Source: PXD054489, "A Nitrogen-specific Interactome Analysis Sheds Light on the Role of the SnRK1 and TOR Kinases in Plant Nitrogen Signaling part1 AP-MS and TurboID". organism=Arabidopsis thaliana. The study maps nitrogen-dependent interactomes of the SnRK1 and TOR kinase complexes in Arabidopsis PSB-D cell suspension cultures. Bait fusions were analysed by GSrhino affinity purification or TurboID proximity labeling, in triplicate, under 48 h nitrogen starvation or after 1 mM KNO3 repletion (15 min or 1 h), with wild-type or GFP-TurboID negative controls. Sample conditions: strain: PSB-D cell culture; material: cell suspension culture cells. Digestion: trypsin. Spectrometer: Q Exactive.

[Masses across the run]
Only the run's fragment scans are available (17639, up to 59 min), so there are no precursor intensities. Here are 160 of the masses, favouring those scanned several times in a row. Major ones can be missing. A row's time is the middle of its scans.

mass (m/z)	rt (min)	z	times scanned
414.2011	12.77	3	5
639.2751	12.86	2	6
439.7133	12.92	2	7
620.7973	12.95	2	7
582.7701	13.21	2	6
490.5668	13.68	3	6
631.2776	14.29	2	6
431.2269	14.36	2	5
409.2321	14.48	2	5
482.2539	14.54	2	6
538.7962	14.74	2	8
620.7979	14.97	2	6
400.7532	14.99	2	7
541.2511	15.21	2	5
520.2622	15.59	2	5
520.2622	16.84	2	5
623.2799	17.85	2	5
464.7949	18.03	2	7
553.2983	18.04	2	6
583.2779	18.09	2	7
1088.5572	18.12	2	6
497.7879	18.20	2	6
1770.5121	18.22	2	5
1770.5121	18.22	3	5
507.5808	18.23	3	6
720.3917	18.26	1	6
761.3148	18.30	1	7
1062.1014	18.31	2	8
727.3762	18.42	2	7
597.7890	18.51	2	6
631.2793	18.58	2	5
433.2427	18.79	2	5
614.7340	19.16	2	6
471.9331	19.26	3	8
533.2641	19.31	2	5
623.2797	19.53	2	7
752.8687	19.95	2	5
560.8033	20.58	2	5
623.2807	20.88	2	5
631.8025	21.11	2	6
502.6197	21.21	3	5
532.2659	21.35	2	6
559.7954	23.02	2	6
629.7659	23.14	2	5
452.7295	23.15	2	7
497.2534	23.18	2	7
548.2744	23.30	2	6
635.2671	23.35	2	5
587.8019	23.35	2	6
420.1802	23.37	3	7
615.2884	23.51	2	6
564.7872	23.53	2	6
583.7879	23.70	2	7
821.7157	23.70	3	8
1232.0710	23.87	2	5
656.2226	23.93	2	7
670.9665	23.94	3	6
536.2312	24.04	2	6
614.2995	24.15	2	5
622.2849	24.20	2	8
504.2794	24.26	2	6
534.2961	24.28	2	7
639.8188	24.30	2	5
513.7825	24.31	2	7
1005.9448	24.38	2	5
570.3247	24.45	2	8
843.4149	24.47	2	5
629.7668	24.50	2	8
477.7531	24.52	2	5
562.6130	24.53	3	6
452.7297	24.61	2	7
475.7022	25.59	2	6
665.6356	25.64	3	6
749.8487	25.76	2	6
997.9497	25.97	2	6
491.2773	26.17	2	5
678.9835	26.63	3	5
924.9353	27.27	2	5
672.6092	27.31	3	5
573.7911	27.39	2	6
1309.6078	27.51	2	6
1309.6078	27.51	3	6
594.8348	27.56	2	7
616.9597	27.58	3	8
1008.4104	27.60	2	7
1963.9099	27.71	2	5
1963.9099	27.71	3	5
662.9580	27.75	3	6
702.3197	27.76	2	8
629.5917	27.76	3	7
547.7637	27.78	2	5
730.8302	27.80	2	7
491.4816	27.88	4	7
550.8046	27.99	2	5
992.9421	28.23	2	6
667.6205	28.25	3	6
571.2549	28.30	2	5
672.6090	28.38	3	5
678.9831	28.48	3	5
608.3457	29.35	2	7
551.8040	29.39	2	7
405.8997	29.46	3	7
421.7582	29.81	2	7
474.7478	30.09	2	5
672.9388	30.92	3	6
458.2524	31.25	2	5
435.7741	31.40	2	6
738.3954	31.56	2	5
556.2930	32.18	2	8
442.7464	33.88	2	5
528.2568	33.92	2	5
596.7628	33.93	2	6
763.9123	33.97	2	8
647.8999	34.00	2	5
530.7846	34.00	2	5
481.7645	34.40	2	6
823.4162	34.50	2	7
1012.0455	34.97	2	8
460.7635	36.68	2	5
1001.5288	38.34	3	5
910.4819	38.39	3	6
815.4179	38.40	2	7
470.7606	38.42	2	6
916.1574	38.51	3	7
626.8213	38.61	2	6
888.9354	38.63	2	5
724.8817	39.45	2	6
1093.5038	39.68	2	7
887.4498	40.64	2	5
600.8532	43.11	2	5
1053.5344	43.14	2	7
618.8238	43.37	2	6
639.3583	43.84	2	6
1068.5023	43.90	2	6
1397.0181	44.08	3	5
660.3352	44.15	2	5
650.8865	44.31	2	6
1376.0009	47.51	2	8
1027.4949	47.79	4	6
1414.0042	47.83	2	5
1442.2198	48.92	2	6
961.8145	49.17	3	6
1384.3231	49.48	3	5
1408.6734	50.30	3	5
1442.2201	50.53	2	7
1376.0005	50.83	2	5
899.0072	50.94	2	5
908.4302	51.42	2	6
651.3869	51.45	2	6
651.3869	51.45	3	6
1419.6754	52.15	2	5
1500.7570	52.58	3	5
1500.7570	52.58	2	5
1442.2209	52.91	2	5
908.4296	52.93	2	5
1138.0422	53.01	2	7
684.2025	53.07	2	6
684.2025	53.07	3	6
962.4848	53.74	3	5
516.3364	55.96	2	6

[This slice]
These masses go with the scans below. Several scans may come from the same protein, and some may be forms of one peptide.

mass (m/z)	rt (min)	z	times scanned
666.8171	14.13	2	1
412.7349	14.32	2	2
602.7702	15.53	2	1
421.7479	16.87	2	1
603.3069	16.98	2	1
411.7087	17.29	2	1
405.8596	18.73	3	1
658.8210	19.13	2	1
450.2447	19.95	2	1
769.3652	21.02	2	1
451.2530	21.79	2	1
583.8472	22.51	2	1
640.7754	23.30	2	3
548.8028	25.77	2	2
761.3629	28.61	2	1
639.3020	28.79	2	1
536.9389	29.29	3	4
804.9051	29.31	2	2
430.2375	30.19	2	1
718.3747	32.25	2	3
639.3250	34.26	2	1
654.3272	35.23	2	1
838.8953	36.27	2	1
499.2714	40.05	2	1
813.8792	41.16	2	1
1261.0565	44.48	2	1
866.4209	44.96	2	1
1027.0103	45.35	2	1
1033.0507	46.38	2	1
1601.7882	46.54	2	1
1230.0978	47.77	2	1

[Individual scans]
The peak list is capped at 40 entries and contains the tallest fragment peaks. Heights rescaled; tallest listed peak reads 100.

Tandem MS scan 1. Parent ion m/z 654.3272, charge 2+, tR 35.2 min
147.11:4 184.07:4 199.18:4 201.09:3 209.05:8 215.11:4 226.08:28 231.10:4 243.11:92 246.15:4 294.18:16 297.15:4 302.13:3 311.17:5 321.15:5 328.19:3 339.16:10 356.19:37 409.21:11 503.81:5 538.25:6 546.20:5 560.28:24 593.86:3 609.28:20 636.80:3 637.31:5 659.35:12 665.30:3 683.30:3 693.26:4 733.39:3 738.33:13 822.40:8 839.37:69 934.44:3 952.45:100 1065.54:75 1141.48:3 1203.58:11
Top candidate: NQIITEAEDFK - 0.99
Annotation: y8+ 952.45 | b2+ 243.11 | y9+ 1065.54 | y7+ 839.37 | b3+ 356.19 | b2-NH3+ 226.08 | y5+ 609.28 | y2+ 294.18 | y6+ 738.33 | y3+ 409.21 | b3-NH3+ 339.16 | y4+ 538.25 | y1+ 147.11 | int TE 231.10 | a2+ 215.11 | y8-H2O+ 934.44 | a3+ 328.19 | int EA 201.09 | int TEA 302.13

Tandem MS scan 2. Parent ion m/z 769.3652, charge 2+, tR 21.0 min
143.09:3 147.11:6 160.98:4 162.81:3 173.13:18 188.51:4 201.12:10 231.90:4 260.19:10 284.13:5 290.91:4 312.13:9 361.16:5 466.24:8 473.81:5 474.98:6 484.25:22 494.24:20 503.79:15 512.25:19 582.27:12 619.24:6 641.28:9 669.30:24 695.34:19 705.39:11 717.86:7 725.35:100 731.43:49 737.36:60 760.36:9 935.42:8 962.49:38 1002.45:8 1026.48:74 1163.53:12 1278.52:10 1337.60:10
Top candidate: TVSSHPTYEEM[+15.9949]IK - 0.99
Annotation: y8+ 1026.48 | precursor-CH4SO++ 737.36 | y8-CH4SO+ 962.49 | y11++ 669.30 | a5+ 484.25 | b5-H2O+ 494.24 | b5+ 512.25 | a2+ 173.13 | y9++ 582.27 | y9+ 1163.53 | b2+ 201.12 | b11+ 1278.52 | y11+ 1337.60 | y2+ 260.19 | precursor-H2O++ 760.36 | int SSH 312.13 | b9+ 1002.45 | y1+ 147.11

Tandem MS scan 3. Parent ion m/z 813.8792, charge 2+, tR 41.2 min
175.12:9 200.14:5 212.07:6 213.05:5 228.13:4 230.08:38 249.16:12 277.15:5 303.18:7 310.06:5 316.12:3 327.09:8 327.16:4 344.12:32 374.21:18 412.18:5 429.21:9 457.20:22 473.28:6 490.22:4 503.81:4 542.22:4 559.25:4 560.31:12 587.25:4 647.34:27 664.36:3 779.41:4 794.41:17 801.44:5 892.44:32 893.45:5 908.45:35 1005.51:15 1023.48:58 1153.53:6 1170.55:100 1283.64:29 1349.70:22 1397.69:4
Top candidate: NDNLFDNFSSVAQR - 0.99
Annotation: y10+ 1170.55 | y9+ 1023.48 | b2+ 230.08 | y8+ 908.45 | b3+ 344.12 | y11+ 1283.64 | y6+ 647.34 | b4+ 457.20 | y3+ 374.21 | y7+ 794.41 | y5+ 560.31 | y1+ 175.12 | a4+ 429.21 | b3-NH3+ 327.09 | y2+ 303.18 | y4+ 473.28 | b2-NH3+ 213.05 | int NL-CO 200.14 | int NL 228.13 | b5-NH3+ 587.25 | a3+ 316.12

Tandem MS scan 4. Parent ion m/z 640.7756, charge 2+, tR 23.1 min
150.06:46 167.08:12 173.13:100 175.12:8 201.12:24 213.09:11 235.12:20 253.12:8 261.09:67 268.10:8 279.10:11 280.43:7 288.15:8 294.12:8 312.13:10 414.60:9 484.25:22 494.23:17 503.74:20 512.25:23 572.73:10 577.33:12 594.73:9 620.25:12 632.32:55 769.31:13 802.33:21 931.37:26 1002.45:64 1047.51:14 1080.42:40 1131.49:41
Compared with scan 2, this peptide measures about 257.18 Da lighter. Shared peaks include scan 2's b2+, b5+ and b9+. Moved by the same mass: scan 2's y8+ to 769.31 (y6+ here), y11+ to 1080.42 (y9+ here).
Top candidate: TVSSHPTYEEM - 0.99
Annotation: a2+ 173.13 | y2-H2O+ 261.09 | b9+ 1002.45 | y1+ 150.06 | b10+ 1131.49 | y9+ 1080.42 | b2+ 201.12 | b5+ 512.25 | a5+ 484.25 | int HP 235.12 | b5-H2O+ 494.23 | y6+ 769.31 | y2+ 279.10 | int SSH 312.13 | b3+ 288.15 | int SSH-H2O 294.12

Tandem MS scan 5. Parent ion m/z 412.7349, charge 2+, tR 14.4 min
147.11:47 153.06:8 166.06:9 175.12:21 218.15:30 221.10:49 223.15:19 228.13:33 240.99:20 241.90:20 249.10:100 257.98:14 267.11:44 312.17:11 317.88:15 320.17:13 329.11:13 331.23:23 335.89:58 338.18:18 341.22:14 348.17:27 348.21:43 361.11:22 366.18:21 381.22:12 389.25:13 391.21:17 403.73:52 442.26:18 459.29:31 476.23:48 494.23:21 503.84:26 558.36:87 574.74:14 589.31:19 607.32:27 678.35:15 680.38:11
Top candidate: EHVQLAK - 0.99
Annotation: b2-H2O+ 249.10 | y5+ 558.36 | precursor-H2O++ 403.73 | b4-H2O+ 476.23 | y1+ 147.11 | b2+ 267.11 | y6++ 348.21 | int VQ 228.13 | y4+ 459.29 | y2+ 218.15 | b3-H2O+ 348.17 | b5+ 607.32 | y3+ 331.23 | b4+ 494.23 | b3+ 366.18 | b5-H2O+ 589.31 | y4-NH3+ 442.26 | a3+ 338.18 | b6+ 678.35 | int VQL 341.22

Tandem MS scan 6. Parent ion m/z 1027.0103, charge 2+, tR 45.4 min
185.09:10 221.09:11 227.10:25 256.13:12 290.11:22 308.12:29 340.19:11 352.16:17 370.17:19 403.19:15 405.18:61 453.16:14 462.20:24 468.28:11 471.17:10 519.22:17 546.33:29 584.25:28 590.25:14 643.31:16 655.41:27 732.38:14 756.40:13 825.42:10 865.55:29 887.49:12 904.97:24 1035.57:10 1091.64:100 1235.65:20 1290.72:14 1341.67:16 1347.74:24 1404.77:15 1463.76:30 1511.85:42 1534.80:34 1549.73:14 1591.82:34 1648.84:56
Top candidate: EDPELKPILAEIDAGGPSAM - 0.99
Annotation: y4+ 405.18 | b16+ 1648.84 | b15+ 1591.82 | b14+ 1534.80 | b13+ 1463.76 | y3+ 308.12 | b5+ 584.25 | int PE 227.10 | y18++ 904.97 | y5+ 462.20 | y3-H2O+ 290.11 | b11+ 1235.65 | y6+ 519.22 | y14+ 1341.67 | b4-H2O+ 453.16 | b13++ 732.38 | y7+ 590.25 | int PSA 256.13 | y2+ 221.09 | int PEL 340.19 | int PELK 468.28 | b4+ 471.17 | b9+ 1035.57 | int PS 185.09

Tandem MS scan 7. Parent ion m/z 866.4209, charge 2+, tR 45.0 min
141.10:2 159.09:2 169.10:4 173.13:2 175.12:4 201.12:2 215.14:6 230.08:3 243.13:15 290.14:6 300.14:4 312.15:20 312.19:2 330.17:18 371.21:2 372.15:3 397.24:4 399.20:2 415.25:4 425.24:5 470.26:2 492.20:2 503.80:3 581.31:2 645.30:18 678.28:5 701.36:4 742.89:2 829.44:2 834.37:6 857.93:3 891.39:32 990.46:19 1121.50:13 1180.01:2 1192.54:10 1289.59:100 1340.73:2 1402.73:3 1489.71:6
Top candidate: LESLPAMVGGVWSDDR - 0.99
Annotation: y12+ 1289.59 | y8+ 891.39 | b3-H2O+ 312.15 | y9+ 990.46 | y12++ 645.30 | b3+ 330.17 | b2+ 243.13 | y10+ 1121.50 | y11+ 1192.54 | y2+ 290.14 | a2+ 215.14 | y7+ 834.37 | y14+ 1489.71 | y5+ 678.28 | b4-H2O+ 425.24 | int PAM 300.14 | y1+ 175.12 | int PA 169.10 | int PAMV 399.20 | int SL 201.12 | immonium W 159.09 | int SL-CO 173.13 | int PA-CO 141.10 | y4+ 492.20

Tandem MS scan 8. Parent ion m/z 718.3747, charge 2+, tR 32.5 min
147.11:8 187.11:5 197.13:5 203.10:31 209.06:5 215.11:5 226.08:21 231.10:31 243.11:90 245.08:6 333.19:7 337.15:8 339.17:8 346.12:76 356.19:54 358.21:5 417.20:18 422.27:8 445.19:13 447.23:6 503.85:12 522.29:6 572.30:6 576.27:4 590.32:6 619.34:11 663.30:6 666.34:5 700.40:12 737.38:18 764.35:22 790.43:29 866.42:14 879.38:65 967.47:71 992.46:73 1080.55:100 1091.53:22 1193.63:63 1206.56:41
Relative to scan 1, this peptide measures about 128.10 Da heavier. Recurring here: scan 1's b2+, b3+ and y1+. Moved by the same mass: that scan's y2+ to 422.27 (y3+ here), y4+ to 666.34 (y5+ here), y5+ to 737.38 (y6+ here), y6+ to 866.42 (y7+ here), y7+ to 967.47 (y8+ here).
Top candidate: NQIITEAEDFKK - 0.99
Annotation: y9+ 1080.55 | b2+ 243.11 | y8+ 967.47 | y10+ 1193.63 | b3+ 356.19 | int TE 231.10 | int TE-CO 203.10 | b2-NH3+ 226.08 | y6+ 737.38 | y7+ 866.42 | b3-NH3+ 339.17 | y3+ 422.27 | y1+ 147.11 | int ED 245.08 | y5+ 666.34

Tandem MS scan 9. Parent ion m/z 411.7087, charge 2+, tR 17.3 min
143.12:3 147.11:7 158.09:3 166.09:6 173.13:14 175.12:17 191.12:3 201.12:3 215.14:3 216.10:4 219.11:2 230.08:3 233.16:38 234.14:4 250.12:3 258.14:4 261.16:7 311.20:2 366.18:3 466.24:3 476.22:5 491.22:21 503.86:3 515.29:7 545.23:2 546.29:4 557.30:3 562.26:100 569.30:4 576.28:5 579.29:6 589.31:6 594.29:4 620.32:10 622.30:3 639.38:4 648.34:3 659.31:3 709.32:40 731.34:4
Top candidate: LFASNDR - 0.70
Annotation: y5+ 562.26 | y6+ 709.32 | a2+ 233.16 | y4+ 491.22 | y1+ 175.12 | b2+ 261.16 | y1-NH3+ 158.09 | int FA-CO 191.12 | int FA 219.11 | y5-NH3+ 545.23

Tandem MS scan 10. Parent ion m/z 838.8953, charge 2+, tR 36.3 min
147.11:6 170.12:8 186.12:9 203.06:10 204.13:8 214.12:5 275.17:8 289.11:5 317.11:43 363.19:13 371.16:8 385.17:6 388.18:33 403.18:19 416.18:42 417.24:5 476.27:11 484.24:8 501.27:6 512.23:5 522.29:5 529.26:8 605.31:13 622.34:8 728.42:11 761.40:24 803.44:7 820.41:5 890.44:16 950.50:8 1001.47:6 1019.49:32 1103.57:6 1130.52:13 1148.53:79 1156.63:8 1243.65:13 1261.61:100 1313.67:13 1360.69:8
Top candidate: SDNVIEEEGVELTDK - 0.99
Annotation: y11+ 1261.61 | y10+ 1148.53 | b3+ 317.11 | b4+ 416.18 | a4+ 388.18 | y9+ 1019.49 | y7+ 761.40 | y8+ 890.44 | y5+ 605.31 | y3+ 363.19 | y10-H2O+ 1130.52 | y4+ 476.27 | b2+ 203.06 | int NV-CO 186.12 | b5+ 529.26 | y12+ 1360.69 | y1+ 147.11 | y9-H2O+ 1001.47 | a5+ 501.27 | a3+ 289.11 | int NV 214.12 | b5-NH3+ 512.23

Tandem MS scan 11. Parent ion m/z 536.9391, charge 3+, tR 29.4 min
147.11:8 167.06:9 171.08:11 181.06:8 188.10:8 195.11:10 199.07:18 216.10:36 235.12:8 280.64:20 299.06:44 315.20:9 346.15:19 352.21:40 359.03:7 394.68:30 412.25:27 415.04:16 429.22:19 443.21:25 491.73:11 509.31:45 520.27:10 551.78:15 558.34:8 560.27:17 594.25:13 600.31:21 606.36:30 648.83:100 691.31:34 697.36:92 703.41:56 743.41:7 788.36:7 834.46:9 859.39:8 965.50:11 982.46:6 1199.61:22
Top candidate: TNPPPHMMPPPPPAK - 0.99
Annotation: y12++ 648.83 | y13++ 697.36 | y7+ 703.41 | y5+ 509.31 | y7++ 352.21 | b2+ 216.10 | int PPPHMM 691.31 | y6+ 606.36 | y4+ 412.25 | y11+ 1199.61 | y11++ 600.31 | int PPPH 429.22 | b2-NH3+ 199.07 | y10++ 551.78 | int PPHMM 594.25 | y9+ 965.50 | int PP 195.11 | y8+ 834.46 | y3+ 315.20 | int PH 235.12 | y1+ 147.11 | a2+ 188.10

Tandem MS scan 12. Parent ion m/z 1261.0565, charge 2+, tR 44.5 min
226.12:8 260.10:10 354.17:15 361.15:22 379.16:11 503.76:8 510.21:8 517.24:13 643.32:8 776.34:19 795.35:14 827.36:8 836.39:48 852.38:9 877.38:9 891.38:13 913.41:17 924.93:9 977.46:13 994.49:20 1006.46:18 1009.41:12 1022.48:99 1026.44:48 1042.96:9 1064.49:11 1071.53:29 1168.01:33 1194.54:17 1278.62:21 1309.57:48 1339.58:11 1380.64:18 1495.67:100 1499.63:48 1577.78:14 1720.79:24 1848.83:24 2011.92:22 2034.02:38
Top candidate: SVPTGSHEGGLPNFDPQQYMQTM - 0.90
Annotation: b15+ 1495.67 | b11+ 1022.48 | y8+ 1026.44 | y12+ 1499.63 | y21++ 1168.01 | b18+ 1848.83 | b17+ 1720.79 | y3-H2O+ 361.15 | b19+ 2011.92 | a11+ 994.49 | int PQQYMQ 776.34 | b19++ 1006.46 | b14+ 1380.64 | int PQQ 354.17 | b8+ 795.35 | b10-H2O+ 891.38 | int PQQY 517.24 | y8-NH3+ 1009.41 | y3+ 379.16 | int MQ 260.10 | b18++ 924.93 | b9+ 852.38 | int PQ 226.12 | y4+ 510.21

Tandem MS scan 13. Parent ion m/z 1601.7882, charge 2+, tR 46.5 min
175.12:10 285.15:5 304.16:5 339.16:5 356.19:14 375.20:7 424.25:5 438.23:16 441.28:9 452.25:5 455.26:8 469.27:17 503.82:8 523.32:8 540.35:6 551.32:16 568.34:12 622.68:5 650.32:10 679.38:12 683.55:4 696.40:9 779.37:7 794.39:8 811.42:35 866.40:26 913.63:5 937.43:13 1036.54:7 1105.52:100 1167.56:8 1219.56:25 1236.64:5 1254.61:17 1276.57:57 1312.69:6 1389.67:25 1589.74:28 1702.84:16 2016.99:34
Top candidate: LGNALVQDPQMSPFLEALGNPAASEQFAER selected as M+2 - 0.99
Annotation: y10+ 1105.52 | y12+ 1276.57 | b8+ 811.42 | y15+ 1589.74 | y7+ 866.40 | y13+ 1389.67 | y11+ 1219.56 | b12+ 1254.61 | b5+ 469.27 | b6-NH3+ 551.32 | y16+ 1702.84 | b4+ 356.19 | y8+ 937.43 | b7-NH3+ 679.38 | b6+ 568.34 | y1+ 175.12 | y5+ 650.32 | a5+ 441.28 | b7+ 696.40 | b8-NH3+ 794.39 | b11+ 1167.56 | y3+ 375.20 | b10+ 1036.54 | y6+ 779.37 | a6+ 540.35 | b3+ 285.15 | y2+ 304.16 | b4-NH3+ 339.16 | b5-NH3+ 452.25

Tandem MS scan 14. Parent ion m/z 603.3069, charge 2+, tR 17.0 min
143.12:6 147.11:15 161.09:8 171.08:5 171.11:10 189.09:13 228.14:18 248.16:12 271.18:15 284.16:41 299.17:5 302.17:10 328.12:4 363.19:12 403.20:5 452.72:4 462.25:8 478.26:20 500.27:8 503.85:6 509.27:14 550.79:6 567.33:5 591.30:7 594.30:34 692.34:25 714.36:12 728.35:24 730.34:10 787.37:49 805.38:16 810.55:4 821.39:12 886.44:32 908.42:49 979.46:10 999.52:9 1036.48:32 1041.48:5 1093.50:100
Top candidate: unknown
A peptide near this m/z would explain some peaks: IGGASETEVSEK [z=2] - y1+ 147.11 | b2+ 171.11 | b3+ 228.14 | b4+ 299.17 | y3+ 363.19 | y4+ 462.25 | y5+ 591.30 | y7+ 821.39 | y8+ 908.42 | y9+ 979.46 | y10+ 1036.48 | y11+ 1093.50

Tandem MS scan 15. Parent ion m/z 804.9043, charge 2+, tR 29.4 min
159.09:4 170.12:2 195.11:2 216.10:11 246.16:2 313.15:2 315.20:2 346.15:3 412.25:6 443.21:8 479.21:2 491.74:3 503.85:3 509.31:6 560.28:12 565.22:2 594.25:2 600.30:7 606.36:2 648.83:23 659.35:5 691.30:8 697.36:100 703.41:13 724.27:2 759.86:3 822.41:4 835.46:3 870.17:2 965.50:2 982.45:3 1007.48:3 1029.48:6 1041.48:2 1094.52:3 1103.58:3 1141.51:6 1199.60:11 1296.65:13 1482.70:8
Same neutral mass as scan 11, at another charge and at about the same time. Shared peaks include that scan's y5+, y6+, y7+, y9+, y11+, y11++, y12++ and y13++.
Top candidate: TNPPPHMMPPPPPAK - 0.99
Annotation: y13++ 697.36 | y12++ 648.83 | y12+ 1296.65 | y7+ 703.41 | y11+ 1199.60 | b2+ 216.10 | int PPPHMM 691.30 | y11++ 600.30 | y4+ 412.25 | y5+ 509.31 | y3+ 315.20 | y9+ 965.50 | int PPHMM 594.25 | b3+ 313.15 | y6+ 606.36 | int PP 195.11

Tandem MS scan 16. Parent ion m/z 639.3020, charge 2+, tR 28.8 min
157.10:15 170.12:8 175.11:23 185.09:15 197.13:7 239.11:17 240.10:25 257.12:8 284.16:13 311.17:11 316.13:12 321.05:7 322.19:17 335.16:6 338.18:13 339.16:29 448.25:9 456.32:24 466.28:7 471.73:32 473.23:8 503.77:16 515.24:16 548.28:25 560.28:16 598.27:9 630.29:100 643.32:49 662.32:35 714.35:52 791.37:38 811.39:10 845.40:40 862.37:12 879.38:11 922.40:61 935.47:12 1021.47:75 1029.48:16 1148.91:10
Top candidate: QQVMENPEFR - 0.99
Annotation: precursor-H2O++ 630.29 | y8+ 1021.47 | y7+ 922.40 | y6+ 791.37 | y5+ 662.32 | b3-NH3+ 339.16 | y4+ 548.28 | b2-NH3+ 240.10 | b2-H2O+ 239.11 | y2+ 322.19 | b3-H2O+ 338.18 | b5-H2O+ 598.27 | b2+ 257.12

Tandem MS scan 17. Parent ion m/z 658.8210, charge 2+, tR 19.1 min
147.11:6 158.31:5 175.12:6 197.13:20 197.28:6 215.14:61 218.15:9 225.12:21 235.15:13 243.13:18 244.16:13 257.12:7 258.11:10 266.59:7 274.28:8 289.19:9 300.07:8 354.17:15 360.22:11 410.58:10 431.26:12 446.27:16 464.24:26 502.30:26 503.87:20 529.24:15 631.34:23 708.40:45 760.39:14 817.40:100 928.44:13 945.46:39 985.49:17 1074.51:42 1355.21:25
Top candidate: ELEQGEEAAAAAK - 0.99
Annotation: y9+ 817.40 | a2+ 215.14 | y11+ 1074.51 | y10+ 945.46 | y6+ 502.30 | y10-H2O++ 464.24 | y7+ 631.34 | b2-H2O+ 225.12 | b2+ 243.13 | b3-H2O+ 354.17 | y11-NH3++ 529.24 | y8+ 760.39 | y10-NH3+ 928.44 | y5+ 431.26 | y4+ 360.22 | y2+ 218.15 | y3+ 289.19 | y1+ 147.11

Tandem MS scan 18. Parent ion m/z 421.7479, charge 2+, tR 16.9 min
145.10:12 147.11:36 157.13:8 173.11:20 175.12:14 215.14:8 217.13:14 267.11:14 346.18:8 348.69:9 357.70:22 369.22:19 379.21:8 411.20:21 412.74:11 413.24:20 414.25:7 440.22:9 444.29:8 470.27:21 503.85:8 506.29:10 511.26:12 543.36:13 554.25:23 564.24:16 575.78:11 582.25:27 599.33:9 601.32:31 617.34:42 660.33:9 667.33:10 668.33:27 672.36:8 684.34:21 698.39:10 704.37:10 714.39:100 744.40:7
Top candidate: KPFTPPR - 0.99
Annotation: y6+ 714.39 | y5+ 617.34 | y6++ 357.70 | y4+ 470.27 | precursor-NH3++ 413.24 | y3+ 369.22 | y1+ 175.12 | precursor-H2O++ 412.74 | y6-H2O++ 348.69 | y5-H2O+ 599.33

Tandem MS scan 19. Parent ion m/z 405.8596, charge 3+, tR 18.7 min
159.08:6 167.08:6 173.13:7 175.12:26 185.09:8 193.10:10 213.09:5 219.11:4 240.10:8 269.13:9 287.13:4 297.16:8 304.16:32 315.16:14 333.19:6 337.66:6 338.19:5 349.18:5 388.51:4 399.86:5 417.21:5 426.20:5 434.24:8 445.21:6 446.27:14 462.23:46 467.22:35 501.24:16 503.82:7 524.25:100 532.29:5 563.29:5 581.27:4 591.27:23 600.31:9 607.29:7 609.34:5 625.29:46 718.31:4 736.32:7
Top candidate: KGEFETGYER - 0.99
Annotation: y4+ 524.25 | y5+ 625.29 | b4+ 462.23 | y3+ 467.22 | y2+ 304.16 | y1+ 175.12 | b5+ 591.27 | b3+ 315.16 | b3-H2O+ 297.16 | a4+ 434.24 | y6-H2O+ 736.32 | y5-H2O+ 607.29 | b6-H2O++ 337.66 | b4-NH3+ 445.21 | int TG 159.08 | precursor-H2O+++ 399.86 | y2-NH3+ 287.13

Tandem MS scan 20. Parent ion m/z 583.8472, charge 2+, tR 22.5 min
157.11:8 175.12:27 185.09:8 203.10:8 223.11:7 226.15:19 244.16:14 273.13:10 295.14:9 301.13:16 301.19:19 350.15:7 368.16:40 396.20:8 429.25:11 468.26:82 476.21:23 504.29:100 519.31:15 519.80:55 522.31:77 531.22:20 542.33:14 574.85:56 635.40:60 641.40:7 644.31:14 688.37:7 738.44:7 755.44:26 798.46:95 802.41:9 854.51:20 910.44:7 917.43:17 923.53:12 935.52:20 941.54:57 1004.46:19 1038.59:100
Top candidate: KPSVNVIQGPK - 0.99
Annotation: y10+ 1038.59 | y9+ 941.54 | precursor-H2O++ 574.85 | y10++ 519.80 | y7+ 755.44 | y8+ 854.51 | b2+ 226.15 | y3+ 301.19 | y5+ 542.33 | y2+ 244.16 | b9+ 923.53 | y4+ 429.25 | y6+ 641.40 | b7+ 738.44

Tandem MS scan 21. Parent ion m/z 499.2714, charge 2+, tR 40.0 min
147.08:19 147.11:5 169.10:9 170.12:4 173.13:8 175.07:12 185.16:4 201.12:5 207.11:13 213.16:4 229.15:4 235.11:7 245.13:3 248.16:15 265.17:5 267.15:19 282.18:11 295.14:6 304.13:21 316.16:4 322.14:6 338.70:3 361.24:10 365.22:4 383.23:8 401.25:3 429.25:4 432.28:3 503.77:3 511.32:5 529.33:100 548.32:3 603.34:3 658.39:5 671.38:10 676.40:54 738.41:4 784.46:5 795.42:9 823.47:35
Top candidate: SSFFPALTK - 0.99
Annotation: y5+ 529.33 | y6+ 676.40 | y7+ 823.47 | b3-H2O+ 304.13 | a2+ 147.08 | int FF-CO 267.15 | y2+ 248.16 | int SF-CO 207.11 | b2+ 175.07 | int PAL 282.18 | y3+ 361.24 | int PA 169.10 | int PALT 383.23 | int SF 235.11 | int FF 295.14 | b3+ 322.14 | y5-H2O+ 511.32 | y6-H2O+ 658.39 | y1+ 147.11 | y5++ 265.17 | int FPA 316.16 | int FPAL 429.25 | y6++ 338.70 | y4+ 432.28 | int FP 245.13

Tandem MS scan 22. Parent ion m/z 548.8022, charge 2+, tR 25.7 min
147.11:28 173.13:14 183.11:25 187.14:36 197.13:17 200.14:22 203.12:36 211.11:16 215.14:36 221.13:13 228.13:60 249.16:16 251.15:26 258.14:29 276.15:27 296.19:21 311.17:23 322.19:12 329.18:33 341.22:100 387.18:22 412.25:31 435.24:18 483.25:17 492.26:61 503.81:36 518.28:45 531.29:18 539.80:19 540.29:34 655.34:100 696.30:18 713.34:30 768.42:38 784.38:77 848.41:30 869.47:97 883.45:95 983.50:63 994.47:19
Top candidate: LNTIHLEEK - 0.99
Annotation: y5+ 655.34 | y7+ 869.47 | y8+ 983.50 | y8++ 492.26 | b2+ 228.13 | y4+ 518.28 | y6+ 768.42 | int TI 215.14 | int TI-CO 187.14 | precursor-NH3++ 540.29 | b3+ 329.18 | y2-H2O+ 258.14 | y1+ 147.11 | y2+ 276.15 | int IH 251.15 | b3-H2O+ 311.17 | y3-H2O+ 387.18 | a2+ 200.14 | precursor-H2O++ 539.80 | y7++ 435.24 | int TI-H2O 197.13 | y8-H2O++ 483.25 | b2-NH3+ 211.11

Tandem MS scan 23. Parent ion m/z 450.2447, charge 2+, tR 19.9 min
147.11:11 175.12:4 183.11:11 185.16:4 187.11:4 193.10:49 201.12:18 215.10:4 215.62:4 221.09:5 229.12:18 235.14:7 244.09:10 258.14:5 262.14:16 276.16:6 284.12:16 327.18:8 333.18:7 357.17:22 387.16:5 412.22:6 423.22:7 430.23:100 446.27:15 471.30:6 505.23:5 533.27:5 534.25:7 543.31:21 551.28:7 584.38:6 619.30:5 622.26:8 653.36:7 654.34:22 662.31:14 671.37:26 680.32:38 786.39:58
Top candidate: IENIPADK - 0.99
Annotation: y4+ 430.23 | y7+ 786.39 | b3+ 357.17 | y5+ 543.31 | int PAD 284.12 | y2+ 262.14 | y1+ 147.11 | int EN 244.09 | y3+ 333.18 | y4-H2O+ 412.22 | y4++ 215.62

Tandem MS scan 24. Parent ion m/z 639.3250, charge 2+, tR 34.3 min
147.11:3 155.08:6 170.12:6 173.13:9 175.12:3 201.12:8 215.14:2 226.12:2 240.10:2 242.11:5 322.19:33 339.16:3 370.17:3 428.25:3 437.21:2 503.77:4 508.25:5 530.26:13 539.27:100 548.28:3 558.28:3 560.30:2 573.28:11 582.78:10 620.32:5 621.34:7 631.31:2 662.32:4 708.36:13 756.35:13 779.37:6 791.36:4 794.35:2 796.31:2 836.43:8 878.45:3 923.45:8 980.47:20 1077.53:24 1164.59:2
Top candidate: LSPGSQSLADFR - 0.99
Annotation: y10++ 539.27 | y2+ 322.19 | y10+ 1077.53 | y9+ 980.47 | y6+ 708.36 | y10-H2O++ 530.26 | y11++ 582.78 | a2+ 173.13 | b2+ 201.12 | y8+ 923.45 | y5+ 621.34 | int PG 155.08 | y4+ 508.25 | int SPG 242.11 | int PGSQ 370.17 | y1+ 175.12 | y3+ 437.21

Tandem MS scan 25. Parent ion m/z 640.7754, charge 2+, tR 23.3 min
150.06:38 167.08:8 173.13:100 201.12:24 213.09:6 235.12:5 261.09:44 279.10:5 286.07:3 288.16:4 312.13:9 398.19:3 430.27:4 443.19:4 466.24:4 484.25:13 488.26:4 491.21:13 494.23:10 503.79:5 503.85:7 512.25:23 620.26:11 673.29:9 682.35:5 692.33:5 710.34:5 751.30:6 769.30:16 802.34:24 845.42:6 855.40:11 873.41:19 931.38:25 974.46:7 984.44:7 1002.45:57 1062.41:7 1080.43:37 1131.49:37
Same precursor as scan 4 and at about the same time. Shared peaks include that scan's b3+, b5+, b9+, b10+, y1+, y2+, y6+ and y9+.
Top candidate: TVSSHPTYEEM - 0.99
Annotation: a2+ 173.13 | b9+ 1002.45 | y2-H2O+ 261.09 | y1+ 150.06 | b10+ 1131.49 | y9+ 1080.43 | b2+ 201.12 | b5+ 512.25 | b8+ 873.41 | y6+ 769.30 | int PTYE 491.21 | a5+ 484.25 | b8-H2O+ 855.40 | int PTYEE 620.26 | b5-H2O+ 494.23 | int SSH 312.13 | y9-H2O+ 1062.41 | b9-H2O+ 984.44 | y6-H2O+ 751.30 | b7-H2O+ 692.33 | b7+ 710.34 | int HP 235.12 | y2+ 279.10 | a7+ 682.35 | b3+ 288.16

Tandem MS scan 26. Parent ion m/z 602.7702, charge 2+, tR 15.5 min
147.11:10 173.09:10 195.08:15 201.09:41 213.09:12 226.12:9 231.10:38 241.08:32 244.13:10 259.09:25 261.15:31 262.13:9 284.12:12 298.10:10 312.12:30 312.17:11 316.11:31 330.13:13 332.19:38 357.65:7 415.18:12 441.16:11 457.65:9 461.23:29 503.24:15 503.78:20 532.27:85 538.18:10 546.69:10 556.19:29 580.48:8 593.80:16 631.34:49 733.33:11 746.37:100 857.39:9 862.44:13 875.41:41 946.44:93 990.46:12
Top candidate: EEAEDVAEANK - 0.99
Annotation: y7+ 746.37 | y9+ 946.44 | y5+ 532.27 | y6+ 631.34 | int EA 201.09 | y8+ 875.41 | a2+ 231.10 | y3+ 332.19 | b2-H2O+ 241.08 | y2+ 261.15 | int AED 316.11 | b3-H2O+ 312.12 | y4+ 461.23 | b5-H2O+ 556.19 | b2+ 259.09 | b3+ 330.13 | int AEDV 415.18 | b4-H2O+ 441.16 | int EA-CO 173.09 | y2-NH3+ 244.13 | int AED-H2O 298.10 | y1+ 147.11 | y8-H2O+ 857.39

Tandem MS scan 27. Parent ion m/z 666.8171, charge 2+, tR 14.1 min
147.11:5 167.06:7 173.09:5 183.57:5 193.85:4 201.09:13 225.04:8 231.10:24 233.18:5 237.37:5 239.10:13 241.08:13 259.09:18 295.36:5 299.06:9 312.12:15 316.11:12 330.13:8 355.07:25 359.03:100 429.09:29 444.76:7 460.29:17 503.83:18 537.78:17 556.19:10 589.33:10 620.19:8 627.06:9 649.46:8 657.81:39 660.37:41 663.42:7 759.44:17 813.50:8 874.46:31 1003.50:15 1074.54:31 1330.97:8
Against scan 26, the neutral mass is about 128.09 Da heavier. Recurring here: that scan's b2+, b3+ and y1+. Moved by the same mass: scan 26's y3+ to 460.29 (y4+ here), y4+ to 589.33 (y5+ here), y5+ to 660.37 (y6+ here), y6+ to 759.44 (y7+ here), y7+ to 874.46 (y8+ here).
Top candidate: EEAEDVAEANKK - 0.99
Annotation: y6+ 660.37 | precursor-H2O++ 657.81 | y8+ 874.46 | y10+ 1074.54 | a2+ 231.10 | b2+ 259.09 | y7+ 759.44 | y10++ 537.78 | y4+ 460.29 | b3-H2O+ 312.12 | y9+ 1003.50 | int EA 201.09 | b2-H2O+ 241.08 | int AED 316.11 | b5-H2O+ 556.19 | y5+ 589.33 | b3+ 330.13 | y1+ 147.11 | int EA-CO 173.09

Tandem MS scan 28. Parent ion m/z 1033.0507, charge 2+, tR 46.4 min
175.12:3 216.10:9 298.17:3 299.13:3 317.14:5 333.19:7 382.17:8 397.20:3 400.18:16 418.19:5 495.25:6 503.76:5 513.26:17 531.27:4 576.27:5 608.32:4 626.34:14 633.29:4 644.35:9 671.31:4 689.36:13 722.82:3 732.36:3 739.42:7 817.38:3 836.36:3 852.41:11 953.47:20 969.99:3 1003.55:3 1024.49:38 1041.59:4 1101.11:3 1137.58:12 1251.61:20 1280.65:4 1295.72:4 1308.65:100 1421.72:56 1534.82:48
Top candidate: TNTTILLGNIATYLNEGTR - 0.99
Annotation: y12+ 1308.65 | y13+ 1421.72 | y14+ 1534.82 | y9+ 1024.49 | y8+ 953.47 | y11+ 1251.61 | b5-H2O+ 513.26 | b4-H2O+ 400.18 | b6-H2O+ 626.34 | y6+ 689.36 | y10+ 1137.58 | y7+ 852.41 | b2+ 216.10 | b6+ 644.35 | y3+ 333.19 | b7-H2O+ 739.42 | y5+ 576.27 | b4+ 418.19 | b3+ 317.14 | b5+ 531.27 | b10+ 1041.59 | b3-H2O+ 299.13 | y1+ 175.12

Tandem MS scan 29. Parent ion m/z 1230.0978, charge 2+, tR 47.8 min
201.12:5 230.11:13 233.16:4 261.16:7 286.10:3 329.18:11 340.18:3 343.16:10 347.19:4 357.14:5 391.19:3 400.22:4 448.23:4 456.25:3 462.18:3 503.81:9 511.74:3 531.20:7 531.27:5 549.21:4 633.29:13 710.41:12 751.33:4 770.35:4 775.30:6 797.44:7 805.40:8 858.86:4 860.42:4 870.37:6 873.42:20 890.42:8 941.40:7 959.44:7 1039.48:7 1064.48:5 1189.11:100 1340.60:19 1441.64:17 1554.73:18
Top candidate: unassigned

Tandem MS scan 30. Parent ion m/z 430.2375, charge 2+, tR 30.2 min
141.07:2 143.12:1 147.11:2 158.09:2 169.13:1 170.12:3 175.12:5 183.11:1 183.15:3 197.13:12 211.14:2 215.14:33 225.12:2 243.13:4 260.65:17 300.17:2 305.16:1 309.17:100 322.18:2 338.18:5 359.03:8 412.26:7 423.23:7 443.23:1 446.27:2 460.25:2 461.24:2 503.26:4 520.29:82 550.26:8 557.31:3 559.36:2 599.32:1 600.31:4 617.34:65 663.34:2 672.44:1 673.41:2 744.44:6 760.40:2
Top candidate: ELPPTFR - 0.99
Annotation: y5++ 309.17 | y4+ 520.29 | y5+ 617.34 | a2+ 215.14 | y4++ 260.65 | y3+ 423.23 | y1+ 175.12 | b2+ 243.13 | y4-NH3+ 503.26 | y5-NH3+ 600.31 | int LP-CO 183.15 | b2-H2O+ 225.12 | y5-H2O++ 300.17 | int LP 211.14 | y2+ 322.18 | y1-NH3+ 158.09 | y5-H2O+ 599.32 | y2-NH3+ 305.16 | int PPTF 443.23

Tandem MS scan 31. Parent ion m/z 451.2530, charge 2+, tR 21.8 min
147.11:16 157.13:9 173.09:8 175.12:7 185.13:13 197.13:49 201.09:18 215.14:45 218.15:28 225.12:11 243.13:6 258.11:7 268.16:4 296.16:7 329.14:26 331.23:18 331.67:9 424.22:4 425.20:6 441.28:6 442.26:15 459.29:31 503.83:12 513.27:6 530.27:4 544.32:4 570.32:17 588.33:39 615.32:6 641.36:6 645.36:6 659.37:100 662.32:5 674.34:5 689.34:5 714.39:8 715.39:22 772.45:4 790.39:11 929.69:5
Top candidate: ELAEQIAK - 0.99
Annotation: y6+ 659.37 | a2+ 215.14 | y5+ 588.33 | y4+ 459.29 | y2+ 218.15 | int AEQ 329.14 | y3+ 331.23 | int AE 201.09 | y5-H2O+ 570.32 | y1+ 147.11 | y4-NH3+ 442.26 | int LA 185.13 | b2-H2O+ 225.12 | int LA-CO 157.13 | int AE-CO 173.09 | b3-H2O+ 296.16 | int EQ 258.11 | y4-H2O+ 441.28 | b2+ 243.13 | b4-H2O+ 425.20 | y7+ 772.45

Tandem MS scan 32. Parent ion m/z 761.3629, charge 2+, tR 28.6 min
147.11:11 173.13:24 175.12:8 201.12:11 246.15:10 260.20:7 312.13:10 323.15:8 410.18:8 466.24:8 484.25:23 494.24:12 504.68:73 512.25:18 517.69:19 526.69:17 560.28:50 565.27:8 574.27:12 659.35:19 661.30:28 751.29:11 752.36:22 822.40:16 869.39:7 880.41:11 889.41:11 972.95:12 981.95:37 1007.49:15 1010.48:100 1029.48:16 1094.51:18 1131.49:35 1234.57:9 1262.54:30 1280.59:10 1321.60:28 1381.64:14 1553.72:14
Against scan 2, this peptide measures about 16.00 Da lighter. The peaks in common include that scan's b2+, b5+, y1+ and y2+. Shifted by that mass, divided by the ion's charge: scan 2's b11+ to 1262.54, y8+ to 1010.48, y9++ to 574.27, y11+ to 1321.60, y11++ to 661.30.
Top candidate: TVSSHPTYEEMIK - 0.99
Annotation: y8+ 1010.48 | b10+ 1131.49 | b11+ 1262.54 | y11++ 661.30 | y11+ 1321.60 | a2+ 173.13 | a5+ 484.25 | precursor-H2O++ 752.36 | b5+ 512.25 | y9++ 574.27 | b5-H2O+ 494.24 | y1+ 147.11 | b2+ 201.12 | int PTYEEM 751.29 | int SSH 312.13 | y10+ 1234.57 | y9-H2O++ 565.27 | y2+ 260.20

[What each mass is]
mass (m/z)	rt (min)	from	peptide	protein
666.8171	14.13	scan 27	EEAEDVAEANKK	T10O22.4 (Q9LM39)
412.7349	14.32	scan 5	EHVQLAK	T10O22.4 (Q9LM39)
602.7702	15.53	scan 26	EEAEDVAEANK	T10O22.4 (Q9LM39)
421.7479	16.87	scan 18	KPFTPPR	FAB2
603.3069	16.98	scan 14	no label	-
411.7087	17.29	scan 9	LFASNDR (uncertain)	CTEXP, if the peptide is right
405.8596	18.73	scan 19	KGEFETGYER	T10O22.4 (Q9LM39)
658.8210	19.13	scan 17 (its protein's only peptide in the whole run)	ELEQGEEAAAAAK	GCK domain-containing protein (A0A654EWH9) (rests on one peptide)
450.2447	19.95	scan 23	IENIPADK	APUM6
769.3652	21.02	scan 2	TVSSHPTYEEM[+15.9949]IK	At1g06760
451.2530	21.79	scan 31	ELAEQIAK	AKR2B
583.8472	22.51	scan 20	KPSVNVIQGPK	At2g20760
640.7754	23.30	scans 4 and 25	TVSSHPTYEEM	At1g06760
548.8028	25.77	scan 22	LNTIHLEEK	At2g20760
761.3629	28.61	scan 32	TVSSHPTYEEMIK	At1g06760
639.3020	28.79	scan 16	QQVMENPEFR	AKR2B
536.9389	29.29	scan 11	TNPPPHMMPPPPPAK	At2g20760
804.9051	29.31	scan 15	TNPPPHMMPPPPPAK	At2g20760
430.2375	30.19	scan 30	ELPPTFR	At1g06760
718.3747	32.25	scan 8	NQIITEAEDFKK	At2g20760
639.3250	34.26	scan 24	LSPGSQSLADFR	APUM6
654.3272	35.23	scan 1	NQIITEAEDFK	At2g20760
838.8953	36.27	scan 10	SDNVIEEEGVELTDK	TOC159
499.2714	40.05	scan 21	SSFFPALTK	Pyruvate kinase (Q94KE3)
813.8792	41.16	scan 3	NDNLFDNFSSVAQR	FAB2
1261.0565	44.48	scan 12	SVPTGSHEGGLPNFDPQQYMQTM	AKR2B
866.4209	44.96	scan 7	LESLPAMVGGVWSDDR	IMPA2
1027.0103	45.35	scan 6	EDPELKPILAEIDAGGPSAM	AKR2B
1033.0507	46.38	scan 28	TNTTILLGNIATYLNEGTR	CTEXP
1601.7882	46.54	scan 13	LGNALVQDPQMSPFLEALGNPAASEQFAER selected as M+2	AKR2B
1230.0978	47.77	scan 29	no label	-

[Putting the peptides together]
- Scans 1, 8, 11, 15, 20 and 22: 5 peptides of Clathrin light chain 1 (At2g20760, Q9SKU1). These scans cover residues 117-125, 134-145, 211-221 and 240-254 of its 338 residues.
- Scans 2, 4, 25, 30 and 32: 3 peptides of Histone H1.1 (At1g06760, P26568). These scans cover residues 58-70 and 97-103 of its 274 residues.
- Scans 3 and 18: 2 peptides of Stearoyl-[acyl-carrier-protein] 9-desaturase 7, chloroplastic (FAB2, O22832). These scans cover residues 54-60 and 313-326 of its 401 residues.
- Scans 5, 19, 26 and 27: 4 peptides of T10O22.4 (Q9LM39). These scans cover residues 108-119, 252-261 and 267-273 of its 615 residues.
- Scans 6, 12, 13, 16 and 31: 5 peptides of Ankyrin repeat domain-containing protein 2B (AKR2B, Q29Q26). These scans cover residues 67-74, 88-120, 126-155 and 161-180 of its 344 residues.
- Scans 23 and 24: 2 peptides of Pumilio homolog 6, chloroplastic (APUM6, Q9C5E7). These scans cover residues 153-164 and 662-669 of its 861 residues.